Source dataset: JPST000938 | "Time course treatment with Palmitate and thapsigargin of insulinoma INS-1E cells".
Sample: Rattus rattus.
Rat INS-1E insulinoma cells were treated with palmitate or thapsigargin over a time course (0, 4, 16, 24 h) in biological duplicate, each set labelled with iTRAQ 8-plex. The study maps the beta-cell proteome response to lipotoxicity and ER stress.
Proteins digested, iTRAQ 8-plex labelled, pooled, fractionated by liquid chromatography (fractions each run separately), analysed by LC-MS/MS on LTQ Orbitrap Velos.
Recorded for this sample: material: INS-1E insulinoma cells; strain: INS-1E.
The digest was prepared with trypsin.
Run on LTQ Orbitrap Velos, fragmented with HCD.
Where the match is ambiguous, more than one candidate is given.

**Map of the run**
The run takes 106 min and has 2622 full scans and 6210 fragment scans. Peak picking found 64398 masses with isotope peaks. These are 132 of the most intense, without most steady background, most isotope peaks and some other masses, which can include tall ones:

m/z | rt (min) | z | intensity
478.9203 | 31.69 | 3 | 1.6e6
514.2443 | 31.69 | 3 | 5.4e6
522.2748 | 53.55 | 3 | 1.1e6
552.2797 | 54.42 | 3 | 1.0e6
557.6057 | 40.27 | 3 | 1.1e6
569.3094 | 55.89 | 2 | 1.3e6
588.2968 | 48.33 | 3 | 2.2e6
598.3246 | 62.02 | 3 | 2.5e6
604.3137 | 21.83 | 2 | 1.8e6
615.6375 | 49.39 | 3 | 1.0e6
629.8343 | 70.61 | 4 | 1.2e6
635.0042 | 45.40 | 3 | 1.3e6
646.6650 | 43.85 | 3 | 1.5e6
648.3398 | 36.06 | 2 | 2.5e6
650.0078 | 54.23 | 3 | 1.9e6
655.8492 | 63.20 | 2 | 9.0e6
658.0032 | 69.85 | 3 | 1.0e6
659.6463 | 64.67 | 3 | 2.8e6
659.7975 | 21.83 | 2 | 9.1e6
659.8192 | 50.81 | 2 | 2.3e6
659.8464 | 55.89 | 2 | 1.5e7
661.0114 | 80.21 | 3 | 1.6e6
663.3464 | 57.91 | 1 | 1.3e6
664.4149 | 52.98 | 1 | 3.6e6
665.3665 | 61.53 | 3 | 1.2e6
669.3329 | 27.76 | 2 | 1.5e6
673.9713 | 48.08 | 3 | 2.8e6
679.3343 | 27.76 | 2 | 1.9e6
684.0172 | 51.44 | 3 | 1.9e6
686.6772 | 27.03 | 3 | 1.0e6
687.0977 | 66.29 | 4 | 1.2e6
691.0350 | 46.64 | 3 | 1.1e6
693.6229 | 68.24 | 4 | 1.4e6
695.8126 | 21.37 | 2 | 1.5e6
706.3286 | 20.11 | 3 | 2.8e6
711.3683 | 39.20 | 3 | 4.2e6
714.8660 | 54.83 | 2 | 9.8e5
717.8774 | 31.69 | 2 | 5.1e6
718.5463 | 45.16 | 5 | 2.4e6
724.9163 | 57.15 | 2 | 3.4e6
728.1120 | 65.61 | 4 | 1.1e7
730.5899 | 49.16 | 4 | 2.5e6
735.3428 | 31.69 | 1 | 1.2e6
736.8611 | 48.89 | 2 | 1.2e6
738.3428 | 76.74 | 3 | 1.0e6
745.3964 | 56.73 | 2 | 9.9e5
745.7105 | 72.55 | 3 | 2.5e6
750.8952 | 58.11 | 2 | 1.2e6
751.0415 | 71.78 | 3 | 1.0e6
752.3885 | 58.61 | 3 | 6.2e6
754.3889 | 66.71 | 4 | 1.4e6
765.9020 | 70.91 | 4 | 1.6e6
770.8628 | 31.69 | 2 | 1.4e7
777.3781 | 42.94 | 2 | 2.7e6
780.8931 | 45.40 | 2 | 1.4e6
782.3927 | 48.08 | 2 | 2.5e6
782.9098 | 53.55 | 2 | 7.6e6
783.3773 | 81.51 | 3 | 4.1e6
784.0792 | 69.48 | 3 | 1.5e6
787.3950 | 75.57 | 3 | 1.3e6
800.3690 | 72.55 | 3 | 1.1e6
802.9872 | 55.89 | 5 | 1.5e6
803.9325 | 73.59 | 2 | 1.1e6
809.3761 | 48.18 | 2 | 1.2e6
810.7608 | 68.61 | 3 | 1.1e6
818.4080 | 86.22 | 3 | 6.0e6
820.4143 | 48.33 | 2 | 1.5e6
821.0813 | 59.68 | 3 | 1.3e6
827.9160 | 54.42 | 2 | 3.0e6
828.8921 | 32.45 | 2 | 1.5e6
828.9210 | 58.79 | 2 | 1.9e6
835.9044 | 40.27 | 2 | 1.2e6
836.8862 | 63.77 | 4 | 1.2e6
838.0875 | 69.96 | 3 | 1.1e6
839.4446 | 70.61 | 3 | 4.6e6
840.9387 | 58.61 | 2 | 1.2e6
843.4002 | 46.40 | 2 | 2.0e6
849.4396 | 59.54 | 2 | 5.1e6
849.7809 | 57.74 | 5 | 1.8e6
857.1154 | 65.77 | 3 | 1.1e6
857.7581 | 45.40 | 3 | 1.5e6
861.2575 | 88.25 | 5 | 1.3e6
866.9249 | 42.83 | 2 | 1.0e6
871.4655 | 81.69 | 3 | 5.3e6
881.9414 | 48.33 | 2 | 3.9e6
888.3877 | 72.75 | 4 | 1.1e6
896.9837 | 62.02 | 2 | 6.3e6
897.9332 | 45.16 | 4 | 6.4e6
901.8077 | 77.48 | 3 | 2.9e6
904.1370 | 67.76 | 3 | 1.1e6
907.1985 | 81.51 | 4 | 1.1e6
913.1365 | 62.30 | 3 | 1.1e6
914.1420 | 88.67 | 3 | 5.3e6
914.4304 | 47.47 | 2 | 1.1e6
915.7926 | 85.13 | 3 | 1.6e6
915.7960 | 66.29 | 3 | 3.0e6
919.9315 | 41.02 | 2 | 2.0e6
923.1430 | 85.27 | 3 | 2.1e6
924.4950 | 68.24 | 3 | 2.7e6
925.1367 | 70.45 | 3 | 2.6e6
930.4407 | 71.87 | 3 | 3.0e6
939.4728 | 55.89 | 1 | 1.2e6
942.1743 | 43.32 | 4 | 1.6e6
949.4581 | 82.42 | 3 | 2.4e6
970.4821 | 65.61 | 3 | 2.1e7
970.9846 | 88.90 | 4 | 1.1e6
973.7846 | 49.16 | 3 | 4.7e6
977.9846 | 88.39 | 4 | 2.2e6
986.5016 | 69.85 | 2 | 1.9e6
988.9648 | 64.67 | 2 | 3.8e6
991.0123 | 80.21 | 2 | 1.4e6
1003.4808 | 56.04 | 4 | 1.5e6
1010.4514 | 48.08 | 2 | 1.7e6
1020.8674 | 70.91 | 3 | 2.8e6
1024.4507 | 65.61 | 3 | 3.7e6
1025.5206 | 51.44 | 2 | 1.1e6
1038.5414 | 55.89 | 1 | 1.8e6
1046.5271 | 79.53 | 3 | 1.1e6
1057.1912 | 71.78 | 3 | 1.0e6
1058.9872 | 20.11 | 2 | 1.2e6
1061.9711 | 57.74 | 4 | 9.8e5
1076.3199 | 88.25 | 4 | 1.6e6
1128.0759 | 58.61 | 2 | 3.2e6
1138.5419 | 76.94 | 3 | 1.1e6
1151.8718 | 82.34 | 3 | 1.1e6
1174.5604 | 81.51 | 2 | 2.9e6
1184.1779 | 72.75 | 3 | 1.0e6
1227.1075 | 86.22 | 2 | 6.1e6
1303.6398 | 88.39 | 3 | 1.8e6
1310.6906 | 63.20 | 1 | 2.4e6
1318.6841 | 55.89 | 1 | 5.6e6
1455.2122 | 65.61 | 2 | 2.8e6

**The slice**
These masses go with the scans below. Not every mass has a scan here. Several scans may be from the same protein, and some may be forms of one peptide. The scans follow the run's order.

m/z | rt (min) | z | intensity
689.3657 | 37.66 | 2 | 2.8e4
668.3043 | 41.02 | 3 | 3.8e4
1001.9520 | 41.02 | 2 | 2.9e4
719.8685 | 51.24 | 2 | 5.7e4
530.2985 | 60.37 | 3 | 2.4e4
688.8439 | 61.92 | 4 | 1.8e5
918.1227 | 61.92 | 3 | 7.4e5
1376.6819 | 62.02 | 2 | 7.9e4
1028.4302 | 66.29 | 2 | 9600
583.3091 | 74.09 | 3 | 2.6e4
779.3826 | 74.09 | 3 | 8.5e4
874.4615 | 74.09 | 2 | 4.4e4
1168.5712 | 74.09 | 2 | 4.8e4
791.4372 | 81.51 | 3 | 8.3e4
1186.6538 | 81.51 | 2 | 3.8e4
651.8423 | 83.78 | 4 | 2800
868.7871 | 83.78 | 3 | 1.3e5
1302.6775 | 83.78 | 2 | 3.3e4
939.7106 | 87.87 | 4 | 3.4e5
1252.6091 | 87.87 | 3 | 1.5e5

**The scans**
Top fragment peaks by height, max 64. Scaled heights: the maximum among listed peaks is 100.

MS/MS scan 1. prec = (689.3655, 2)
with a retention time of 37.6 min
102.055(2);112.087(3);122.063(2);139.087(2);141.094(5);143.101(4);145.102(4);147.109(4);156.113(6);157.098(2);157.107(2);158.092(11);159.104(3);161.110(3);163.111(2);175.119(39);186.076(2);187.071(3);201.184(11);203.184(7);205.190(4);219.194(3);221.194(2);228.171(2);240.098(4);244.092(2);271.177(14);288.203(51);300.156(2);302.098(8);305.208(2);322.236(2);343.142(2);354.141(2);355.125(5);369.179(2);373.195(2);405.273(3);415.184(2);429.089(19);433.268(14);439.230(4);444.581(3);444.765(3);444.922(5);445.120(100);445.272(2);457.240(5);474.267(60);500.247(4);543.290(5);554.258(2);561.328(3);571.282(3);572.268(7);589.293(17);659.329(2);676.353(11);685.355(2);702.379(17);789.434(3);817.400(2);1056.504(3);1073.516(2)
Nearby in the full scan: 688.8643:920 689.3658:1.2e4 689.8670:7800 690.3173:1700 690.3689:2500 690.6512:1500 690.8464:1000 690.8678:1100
Putative peptide: [iTRAQ8plex]-QQDLDGELR
Estimated probability: 0.99
Matched peaks: 102.06 (imm E); 112.09 (imm R-NH3); 157.11 (y1-H2O); 158.09 (y1-NH3); 175.12 (y1); 187.07 (internal GE); 244.09 (internal QD); 271.18 (y2-NH3); 288.20 (y2); 300.16 (internal GEL); 302.10 (internal DGE); 305.21 (intact tag); 405.27 (a1); 415.18 (internal LDGE); 433.27 (b1); 457.24 (y4-NH3); 474.27 (y4); 561.33 (b2); 571.28 (y5-H2O); 572.27 (y5-NH3); 589.29 (y5); 659.33 (b3-NH3); 676.35 (b3); 685.36 (y6-NH3); 702.38 (y6); 789.43 (b4); 817.40 (y7); 1073.52 (b7-NH3)

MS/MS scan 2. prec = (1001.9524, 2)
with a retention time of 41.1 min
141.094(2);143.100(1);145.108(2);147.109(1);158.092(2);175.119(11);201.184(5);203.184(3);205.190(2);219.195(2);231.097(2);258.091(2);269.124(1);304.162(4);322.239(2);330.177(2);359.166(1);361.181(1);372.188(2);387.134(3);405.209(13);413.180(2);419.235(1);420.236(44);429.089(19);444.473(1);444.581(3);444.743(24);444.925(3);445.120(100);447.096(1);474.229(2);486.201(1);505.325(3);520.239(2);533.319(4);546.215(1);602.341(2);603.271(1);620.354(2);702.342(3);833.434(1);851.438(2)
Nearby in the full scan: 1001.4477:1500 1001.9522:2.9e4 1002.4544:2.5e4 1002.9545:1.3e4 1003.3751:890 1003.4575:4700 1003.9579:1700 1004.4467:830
Putative peptide: [iTRAQ8plex]-DISSSGPC[Carbamidomethyl]EVM[Oxidation]DTER
Estimated probability: 0.99
Matched peaks: 158.09 (y1-NH3); 175.12 (y1); 304.16 (y2); 387.13 (internal PC[Carbamidomethyl]E); 405.21 (y3); 420.24 (b1); 486.20 (internal PC[Carbamidomethyl]EV); 505.33 (a2); 520.24 (y4); 533.32 (b2); 602.34 (b3-H2O); 603.27 (y5-CH4SO); 620.35 (b3); 702.34 (y6-CH4SO); 833.43 (b6-H2O); 851.44 (b6)

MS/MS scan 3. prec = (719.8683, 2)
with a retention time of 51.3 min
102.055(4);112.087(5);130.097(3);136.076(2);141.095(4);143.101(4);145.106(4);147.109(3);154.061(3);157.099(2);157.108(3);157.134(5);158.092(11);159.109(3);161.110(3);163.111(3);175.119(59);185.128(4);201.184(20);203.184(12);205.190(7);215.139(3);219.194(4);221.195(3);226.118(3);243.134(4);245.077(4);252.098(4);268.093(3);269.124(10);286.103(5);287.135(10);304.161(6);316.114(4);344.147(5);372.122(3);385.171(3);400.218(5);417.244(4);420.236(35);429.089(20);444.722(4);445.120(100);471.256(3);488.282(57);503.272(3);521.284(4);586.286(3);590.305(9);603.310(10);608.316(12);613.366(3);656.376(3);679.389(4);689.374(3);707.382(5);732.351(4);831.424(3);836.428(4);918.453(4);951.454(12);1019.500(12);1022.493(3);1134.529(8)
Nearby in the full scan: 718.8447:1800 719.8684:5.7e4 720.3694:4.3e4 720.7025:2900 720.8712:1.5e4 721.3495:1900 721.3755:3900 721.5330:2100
Putative peptide: [iTRAQ8plex]-DTSVEDALER
Estimated probability: 0.99
Matched peaks: 102.06 (imm E); 112.09 (imm R-NH3); 157.11 (y1-H2O); 157.13 (internal AL-CO); 158.09 (y1-NH3); 175.12 (y1); 185.13 (internal AL); 215.14 (internal LE-CO); 243.13 (internal LE); 245.08 (internal ED); 287.14 (y2-NH3); 304.16 (y2); 316.11 (internal EDA); 344.15 (internal VED); 400.22 (y3-NH3); 417.24 (y3); 420.24 (b1); 471.26 (y4-NH3); 488.28 (y4); 503.27 (b2-H2O); 521.28 (b2); 586.29 (y5-NH3); 590.31 (b3-H2O); 603.31 (y5); 608.32 (b3); 679.39 (a4); 689.37 (b4-H2O); 707.38 (b4); 732.35 (y6); 831.42 (y7); 836.43 (b5); 918.45 (y8); 951.45 (b6); 1019.50 (y9); 1022.49 (b7)

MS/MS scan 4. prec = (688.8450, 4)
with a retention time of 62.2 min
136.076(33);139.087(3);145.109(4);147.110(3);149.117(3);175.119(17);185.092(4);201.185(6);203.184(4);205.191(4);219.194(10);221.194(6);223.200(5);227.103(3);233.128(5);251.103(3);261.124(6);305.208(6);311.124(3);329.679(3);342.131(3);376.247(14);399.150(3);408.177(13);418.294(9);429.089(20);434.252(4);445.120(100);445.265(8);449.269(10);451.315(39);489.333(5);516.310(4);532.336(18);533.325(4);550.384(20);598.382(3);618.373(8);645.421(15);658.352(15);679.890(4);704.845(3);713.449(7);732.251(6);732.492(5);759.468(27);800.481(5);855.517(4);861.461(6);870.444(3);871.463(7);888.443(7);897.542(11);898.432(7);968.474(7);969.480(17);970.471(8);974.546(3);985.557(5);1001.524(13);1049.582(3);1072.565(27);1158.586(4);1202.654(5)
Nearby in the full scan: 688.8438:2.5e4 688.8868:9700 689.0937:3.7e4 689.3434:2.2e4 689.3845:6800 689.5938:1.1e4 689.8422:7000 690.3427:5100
Putative peptide: [iTRAQ8plex]-LNINPEDGM[Oxidation]ADYSDPSYVK[iTRAQ8plex]
Estimated probability: 0.99
Matched peaks: 136.08 (imm Y); 305.21 (intact tag); 342.13 (internal PED); 399.15 (internal PEDG); 418.29 (b1); 449.27 (y5 2+); 451.32 (y1); 532.34 (b2); 550.38 (y2); 645.42 (b3); 713.45 (y3); 759.47 (b4); 800.48 (y4); 897.54 (y5); 985.56 (b6)

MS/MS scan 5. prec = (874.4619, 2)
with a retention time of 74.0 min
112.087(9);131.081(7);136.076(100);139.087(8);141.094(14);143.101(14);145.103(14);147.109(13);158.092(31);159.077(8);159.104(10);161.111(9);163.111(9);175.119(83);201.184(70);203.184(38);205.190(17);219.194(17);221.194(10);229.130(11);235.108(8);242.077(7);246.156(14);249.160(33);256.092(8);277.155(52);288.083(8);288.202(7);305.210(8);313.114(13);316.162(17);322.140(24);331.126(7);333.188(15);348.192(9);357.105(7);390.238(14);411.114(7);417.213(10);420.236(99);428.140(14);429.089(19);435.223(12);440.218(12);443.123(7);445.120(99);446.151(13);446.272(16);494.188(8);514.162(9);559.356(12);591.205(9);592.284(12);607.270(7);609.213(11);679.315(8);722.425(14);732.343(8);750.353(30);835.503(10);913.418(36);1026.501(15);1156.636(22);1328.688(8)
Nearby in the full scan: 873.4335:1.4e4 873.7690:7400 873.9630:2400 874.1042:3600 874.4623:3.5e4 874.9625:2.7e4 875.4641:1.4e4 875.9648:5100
Putative peptide: [iTRAQ8plex]-N[Deamidated]GDSAYLYLLSAR
Estimated probability: 0.99
Matched peaks: 112.09 (imm R-NH3); 131.08 (internal SA-CO); 136.08 (imm Y); 158.09 (y1-NH3); 159.08 (internal SA); 175.12 (y1); 229.13 (y2-NH3); 235.11 (internal AY); 246.16 (y2); 249.16 (internal YL-CO); 277.16 (internal YL); 305.21 (intact tag); 316.16 (y3-NH3); 322.14 (internal SAY); 331.13 (internal GDSA); 333.19 (y3); 348.19 (internal AYL); 390.24 (internal LYL); 420.24 (b1); 435.22 (internal SAYL); 440.22 (internal YLY); 446.27 (y4); 559.36 (y5); 592.28 (b3); 679.32 (b4); 722.43 (y6); 732.34 (b5-H2O); 750.35 (b5); 835.50 (y7); 913.42 (b6); 1026.50 (b7); 1156.64 (y10); 1328.69 (y12)

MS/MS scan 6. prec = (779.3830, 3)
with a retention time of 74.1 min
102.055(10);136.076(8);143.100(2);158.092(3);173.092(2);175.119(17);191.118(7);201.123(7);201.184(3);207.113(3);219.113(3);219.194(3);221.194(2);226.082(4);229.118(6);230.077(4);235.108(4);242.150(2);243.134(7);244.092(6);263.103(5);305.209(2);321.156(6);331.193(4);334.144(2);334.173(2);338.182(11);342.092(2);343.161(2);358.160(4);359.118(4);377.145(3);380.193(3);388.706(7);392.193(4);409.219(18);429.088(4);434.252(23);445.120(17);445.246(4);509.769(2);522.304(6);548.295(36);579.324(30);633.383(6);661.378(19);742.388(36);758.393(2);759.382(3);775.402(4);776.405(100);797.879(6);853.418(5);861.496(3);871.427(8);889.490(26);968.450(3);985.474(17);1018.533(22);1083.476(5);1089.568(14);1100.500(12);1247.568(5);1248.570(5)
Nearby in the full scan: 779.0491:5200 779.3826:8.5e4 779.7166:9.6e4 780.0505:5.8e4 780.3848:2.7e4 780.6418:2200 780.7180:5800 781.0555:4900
Putative peptide: [iTRAQ8plex]-ENIDIEAFDNEYGLAYR
Estimated probability: 0.99
Matched peaks: 102.06 (imm E); 136.08 (imm Y); 158.09 (y1-NH3); 175.12 (y1); 191.12 (internal AF-CO); 201.12 (internal ID-CO); 207.11 (internal AY-CO); 219.11 (internal AF); 226.08 (internal NE-H2O); 229.12 (internal ID); 230.08 (internal DN); 235.11 (internal AY); 242.15 (internal GLA); 243.13 (internal IE); 244.09 (internal NE); 263.10 (internal FD); 305.21 (intact tag); 321.16 (y2-NH3); 334.14 (internal AFD); 334.17 (internal YGL); 338.18 (y2); 343.16 (internal NID); 358.16 (internal DIE); 359.12 (internal DNE); 377.15 (internal FDN); 392.19 (y3-NH3); 409.22 (y3); 434.25 (b1); 522.30 (y4); 548.30 (b2); 579.32 (y5); 633.38 (a3); 661.38 (b3); 742.39 (y6); 758.39 (b4-H2O); 759.38 (b4-NH3); 776.41 (b4); 853.42 (y7-H2O); 861.50 (a5); 871.43 (y7); 889.49 (b5); 968.45 (y8-NH3); 985.47 (y8); 1018.53 (b6); 1083.48 (y9-NH3); 1089.57 (b7); 1100.50 (y9); 1247.57 (y10); 1248.57 (y10 isotope)

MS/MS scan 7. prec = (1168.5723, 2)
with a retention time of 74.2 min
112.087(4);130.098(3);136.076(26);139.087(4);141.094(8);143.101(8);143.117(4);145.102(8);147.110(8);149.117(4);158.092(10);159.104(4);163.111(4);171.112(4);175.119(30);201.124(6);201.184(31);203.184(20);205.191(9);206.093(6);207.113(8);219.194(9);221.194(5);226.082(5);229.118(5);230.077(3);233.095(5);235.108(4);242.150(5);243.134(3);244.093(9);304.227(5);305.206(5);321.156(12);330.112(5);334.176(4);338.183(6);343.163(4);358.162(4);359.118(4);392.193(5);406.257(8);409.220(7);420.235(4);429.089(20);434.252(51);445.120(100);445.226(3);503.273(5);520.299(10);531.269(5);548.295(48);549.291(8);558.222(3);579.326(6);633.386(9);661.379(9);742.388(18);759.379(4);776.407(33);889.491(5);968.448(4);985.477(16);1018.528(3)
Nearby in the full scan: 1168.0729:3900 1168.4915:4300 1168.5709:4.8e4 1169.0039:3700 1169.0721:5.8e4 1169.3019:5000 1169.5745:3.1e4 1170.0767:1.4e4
The same neutral mass as scan 6, in a different charge state and at about the same time. The peaks in common include scan 6's b5, b6, y1, y2, y3, y5, y6 and y8.
Putative peptide: [iTRAQ8plex]-ENIDIEAFDNEYGLAYR
Estimated probability: 0.99
Matched peaks: 112.09 (imm R-NH3); 136.08 (imm Y); 143.12 (internal GL-CO); 158.09 (y1-NH3); 171.11 (internal GL); 175.12 (y1); 201.12 (internal ID-CO); 207.11 (internal AY-CO); 226.08 (internal NE-H2O); 229.12 (internal ID); 230.08 (internal DN); 235.11 (internal AY); 242.15 (internal GLA); 243.13 (internal IE); 244.09 (internal NE); 321.16 (y2-NH3); 334.18 (internal YGL); 338.18 (y2); 343.16 (internal NID); 358.16 (internal DIE); 359.12 (internal DNE); 392.19 (y3-NH3); 406.26 (a1); 409.22 (y3); 434.25 (b1); 520.30 (a2); 531.27 (b2-NH3); 548.30 (b2); 549.29 (b2 isotope); 579.33 (y5); 633.39 (a3); 661.38 (b3); 742.39 (y6); 759.38 (b4-NH3); 776.41 (b4); 889.49 (b5); 968.45 (y8-NH3); 985.48 (y8); 1018.53 (b6)

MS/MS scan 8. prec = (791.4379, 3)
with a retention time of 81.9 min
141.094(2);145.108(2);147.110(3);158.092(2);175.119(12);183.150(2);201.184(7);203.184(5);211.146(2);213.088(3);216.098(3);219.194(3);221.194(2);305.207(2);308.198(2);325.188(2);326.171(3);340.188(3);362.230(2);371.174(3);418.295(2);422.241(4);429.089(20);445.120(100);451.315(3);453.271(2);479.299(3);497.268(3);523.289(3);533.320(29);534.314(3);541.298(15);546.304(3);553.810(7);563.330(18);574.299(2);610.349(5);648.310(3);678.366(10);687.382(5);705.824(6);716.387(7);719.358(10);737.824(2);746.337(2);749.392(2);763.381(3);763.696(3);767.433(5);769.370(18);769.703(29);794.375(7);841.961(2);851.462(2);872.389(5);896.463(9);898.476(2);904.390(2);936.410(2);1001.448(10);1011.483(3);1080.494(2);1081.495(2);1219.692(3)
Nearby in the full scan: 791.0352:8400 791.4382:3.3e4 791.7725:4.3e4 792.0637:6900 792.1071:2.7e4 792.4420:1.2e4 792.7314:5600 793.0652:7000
Putative peptide: [iTRAQ8plex]-LDPHPELLPDLSSLPPINT
Estimated probability: 0.90
Matched peaks: 216.10 (y2-H2O); 305.21 (intact tag); 418.30 (b1); 497.27 (b6 2+); 523.29 (y5-H2O); 533.32 (b2); 541.30 (y5); 553.81 (b7 2+); 610.35 (b8 2+); 716.39 (b10 2+); 767.43 (b4); 1219.69 (b8)

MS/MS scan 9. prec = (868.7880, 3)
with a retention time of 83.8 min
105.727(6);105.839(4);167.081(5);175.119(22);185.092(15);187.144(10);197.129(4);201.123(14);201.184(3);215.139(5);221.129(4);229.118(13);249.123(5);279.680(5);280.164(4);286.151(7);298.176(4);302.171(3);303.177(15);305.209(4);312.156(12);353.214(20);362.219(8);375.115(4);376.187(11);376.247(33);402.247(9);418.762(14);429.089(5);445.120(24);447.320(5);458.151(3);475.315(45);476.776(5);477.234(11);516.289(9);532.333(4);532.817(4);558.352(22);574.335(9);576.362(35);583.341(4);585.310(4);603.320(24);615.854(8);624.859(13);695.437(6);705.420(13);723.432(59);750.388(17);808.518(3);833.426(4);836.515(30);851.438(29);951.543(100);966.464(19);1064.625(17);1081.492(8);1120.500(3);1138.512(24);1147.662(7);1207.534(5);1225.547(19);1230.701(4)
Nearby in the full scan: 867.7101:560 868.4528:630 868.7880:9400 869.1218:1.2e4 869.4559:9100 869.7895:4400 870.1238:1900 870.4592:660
Putative peptide: [iTRAQ8plex]-AVTFIDLTTLSGDDTFSNVQR
Estimated probability: 0.99
Matched peaks: 175.12 (y1); 187.14 (internal LT-CO); 197.13 (internal LT-H2O); 201.12 (internal VT); 215.14 (internal LT); 221.13 (internal TF-CO); 229.12 (internal ID); 249.12 (internal TF); 286.15 (y2-NH3); 302.17 (internal TLS); 303.18 (y2); 305.21 (intact tag); 375.12 (internal SGDD); 376.19 (internal FID); 376.25 (b1); 402.25 (y3); 447.32 (a2); 475.32 (b2); 477.23 (internal TFID); 516.29 (y4); 558.35 (b3-H2O); 576.36 (b3); 585.31 (y5-H2O); 603.32 (y5); 695.44 (a4); 705.42 (b4-H2O); 723.43 (b4); 750.39 (y6); 808.52 (a5); 833.43 (y7-H2O); 836.52 (b5); 851.44 (y7); 951.54 (b6); 966.46 (y8); 1064.63 (b7); 1081.49 (y9); 1120.50 (y10-H2O); 1138.51 (y10); 1147.66 (b8-H2O); 1207.53 (y11-H2O); 1225.55 (y11)

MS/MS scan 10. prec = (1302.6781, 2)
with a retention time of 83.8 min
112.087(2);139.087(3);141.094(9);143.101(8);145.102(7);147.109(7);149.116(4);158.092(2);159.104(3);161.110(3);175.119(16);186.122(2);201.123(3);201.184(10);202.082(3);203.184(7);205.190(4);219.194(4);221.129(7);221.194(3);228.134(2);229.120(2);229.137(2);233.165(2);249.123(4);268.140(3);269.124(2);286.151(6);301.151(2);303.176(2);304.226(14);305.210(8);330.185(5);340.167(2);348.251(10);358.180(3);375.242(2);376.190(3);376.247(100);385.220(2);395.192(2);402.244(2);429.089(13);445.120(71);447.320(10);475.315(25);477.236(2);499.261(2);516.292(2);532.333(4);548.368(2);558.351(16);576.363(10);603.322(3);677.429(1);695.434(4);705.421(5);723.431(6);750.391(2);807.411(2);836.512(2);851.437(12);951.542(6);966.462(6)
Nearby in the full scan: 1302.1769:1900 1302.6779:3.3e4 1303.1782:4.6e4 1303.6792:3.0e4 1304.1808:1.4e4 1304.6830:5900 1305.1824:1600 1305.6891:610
Same neutral mass as scan 9, at another charge and at about the same time. The peaks in common include that scan's y1, y2, y3, y4, y5, y6, y7 and y8.
Putative peptide: [iTRAQ8plex]-AVTFIDLTTLSGDDTFSNVQR
Estimated probability: 0.99
Matched peaks: 112.09 (imm R-NH3); 158.09 (y1-NH3); 175.12 (y1); 201.12 (internal VT); 202.08 (internal SN); 221.13 (internal TF-CO); 228.13 (internal VQ); 229.12 (internal ID); 249.12 (internal TF); 286.15 (y2-NH3); 301.15 (internal SNV); 303.18 (y2); 305.21 (intact tag); 348.25 (a1); 376.19 (internal FID); 376.25 (b1); 385.22 (y3-NH3); 402.24 (y3); 447.32 (a2); 475.32 (b2); 477.24 (internal TFID); 499.26 (y4-NH3); 516.29 (y4); 548.37 (a3); 558.35 (b3-H2O); 576.36 (b3); 603.32 (y5); 695.43 (a4); 705.42 (b4-H2O); 723.43 (b4); 750.39 (y6); 836.51 (b5); 851.44 (y7); 951.54 (b6); 966.46 (y8)

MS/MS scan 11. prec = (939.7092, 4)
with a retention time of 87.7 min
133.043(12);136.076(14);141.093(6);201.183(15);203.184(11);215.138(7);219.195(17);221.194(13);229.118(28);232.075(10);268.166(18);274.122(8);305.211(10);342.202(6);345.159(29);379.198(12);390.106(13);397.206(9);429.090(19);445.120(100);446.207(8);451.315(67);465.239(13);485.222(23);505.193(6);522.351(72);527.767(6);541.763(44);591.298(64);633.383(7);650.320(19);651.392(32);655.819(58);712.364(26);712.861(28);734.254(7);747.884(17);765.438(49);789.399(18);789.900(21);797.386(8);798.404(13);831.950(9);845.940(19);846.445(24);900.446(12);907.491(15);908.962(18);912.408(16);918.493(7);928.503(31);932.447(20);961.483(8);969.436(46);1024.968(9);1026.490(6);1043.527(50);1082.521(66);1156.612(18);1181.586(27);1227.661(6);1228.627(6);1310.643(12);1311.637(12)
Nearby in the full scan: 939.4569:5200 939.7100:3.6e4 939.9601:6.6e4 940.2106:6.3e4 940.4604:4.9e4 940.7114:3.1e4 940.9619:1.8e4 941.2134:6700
Putative peptide: [iTRAQ8plex]-C[Carbamidomethyl]GQFDGLVELATIC[Carbamidomethyl]ALC[Carbamidomethyl]NDSALDYNEAK[iTRAQ8plex]
Estimated probability: 0.99
Matched peaks: 133.04 (imm C(cam)); 136.08 (imm Y); 215.14 (internal TI); 229.12 (internal VE); 232.08 (internal C[Carbamidomethyl]A); 274.12 (internal IC[Carbamidomethyl]); 305.21 (intact tag); 342.20 (internal LVE); 345.16 (internal IC[Carbamidomethyl]A); 390.11 (internal C[Carbamidomethyl]ND); 446.21 (internal ATIC[Carbamidomethyl]); 451.32 (y1); 465.24 (b1); 505.19 (internal C[Carbamidomethyl]ALC[Carbamidomethyl]); 522.35 (y2); 633.38 (y3-H2O); 650.32 (b3); 651.39 (y3); 765.44 (y4); 797.39 (b4); 912.41 (b5); 928.50 (y5); 969.44 (b6); 1026.49 (y6-NH3); 1043.53 (y6); 1082.52 (b7); 1156.61 (y7); 1181.59 (b8); 1227.66 (y8); 1310.64 (b9); 1311.64 (b9 isotope)

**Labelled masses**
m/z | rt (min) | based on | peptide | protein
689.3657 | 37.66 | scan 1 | [iTRAQ8plex]-QQDLDGELR | Cdc5l
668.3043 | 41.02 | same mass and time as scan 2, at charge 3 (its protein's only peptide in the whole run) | [iTRAQ8plex]-DISSSGPC[Carbamidomethyl]EVM[Oxidation]DTER | Fkbp15 (rests on one peptide)
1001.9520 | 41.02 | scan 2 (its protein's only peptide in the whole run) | [iTRAQ8plex]-DISSSGPC[Carbamidomethyl]EVM[Oxidation]DTER | Fkbp15 (rests on one peptide)
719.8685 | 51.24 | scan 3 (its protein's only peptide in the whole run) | [iTRAQ8plex]-DTSVEDALER | Mrpl24 (rests on one peptide)
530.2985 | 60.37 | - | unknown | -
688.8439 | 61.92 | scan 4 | [iTRAQ8plex]-LNINPEDGM[Oxidation]ADYSDPSYVK[iTRAQ8plex] | Cdc5l
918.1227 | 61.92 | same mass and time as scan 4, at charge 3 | [iTRAQ8plex]-LNINPEDGM[Oxidation]ADYSDPSYVK[iTRAQ8plex] | Cdc5l
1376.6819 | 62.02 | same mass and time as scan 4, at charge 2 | [iTRAQ8plex]-LNINPEDGM[Oxidation]ADYSDPSYVK[iTRAQ8plex] | Cdc5l
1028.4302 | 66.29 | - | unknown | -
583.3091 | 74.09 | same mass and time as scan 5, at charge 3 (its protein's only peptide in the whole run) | [iTRAQ8plex]-N[Deamidated]GDSAYLYLLSAR | Rbck1 (rests on one peptide)
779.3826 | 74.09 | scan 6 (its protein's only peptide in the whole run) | [iTRAQ8plex]-ENIDIEAFDNEYGLAYR | Dennd4c (rests on one peptide)
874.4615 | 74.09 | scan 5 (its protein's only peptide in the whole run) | [iTRAQ8plex]-N[Deamidated]GDSAYLYLLSAR | Rbck1 (rests on one peptide)
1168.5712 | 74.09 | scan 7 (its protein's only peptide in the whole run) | [iTRAQ8plex]-ENIDIEAFDNEYGLAYR | Dennd4c (rests on one peptide)
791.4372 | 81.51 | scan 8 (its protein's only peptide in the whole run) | [iTRAQ8plex]-LDPHPELLPDLSSLPPINT | Ehmt2 (rests on one peptide)
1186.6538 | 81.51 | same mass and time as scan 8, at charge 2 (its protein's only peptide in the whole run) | [iTRAQ8plex]-LDPHPELLPDLSSLPPINT | Ehmt2 (rests on one peptide)
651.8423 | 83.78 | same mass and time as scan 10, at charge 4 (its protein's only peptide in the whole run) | [iTRAQ8plex]-AVTFIDLTTLSGDDTFSNVQR | Dera (rests on one peptide)
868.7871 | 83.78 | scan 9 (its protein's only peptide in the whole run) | [iTRAQ8plex]-AVTFIDLTTLSGDDTFSNVQR | Dera (rests on one peptide)
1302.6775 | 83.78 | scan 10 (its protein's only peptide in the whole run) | [iTRAQ8plex]-AVTFIDLTTLSGDDTFSNVQR | Dera (rests on one peptide)
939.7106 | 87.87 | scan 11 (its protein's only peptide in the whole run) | [iTRAQ8plex]-C[Carbamidomethyl]GQFDGLVELATIC[Carbamidomethyl]ALC[Carbamidomethyl]NDSALDYNEAK[iTRAQ8plex] | Atp2a3 (rests on one peptide)
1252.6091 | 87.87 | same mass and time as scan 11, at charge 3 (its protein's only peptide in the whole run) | [iTRAQ8plex]-C[Carbamidomethyl]GQFDGLVELATIC[Carbamidomethyl]ALC[Carbamidomethyl]NDSALDYNEAK[iTRAQ8plex] | Atp2a3 (rests on one peptide)

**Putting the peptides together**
- Scans 1 and 4: 2 peptides of Cell division cycle 5-like protein (Cdc5l, O08837, Rattus norvegicus). These scans cover residues 244-252 and 448-466 of its 802 residues.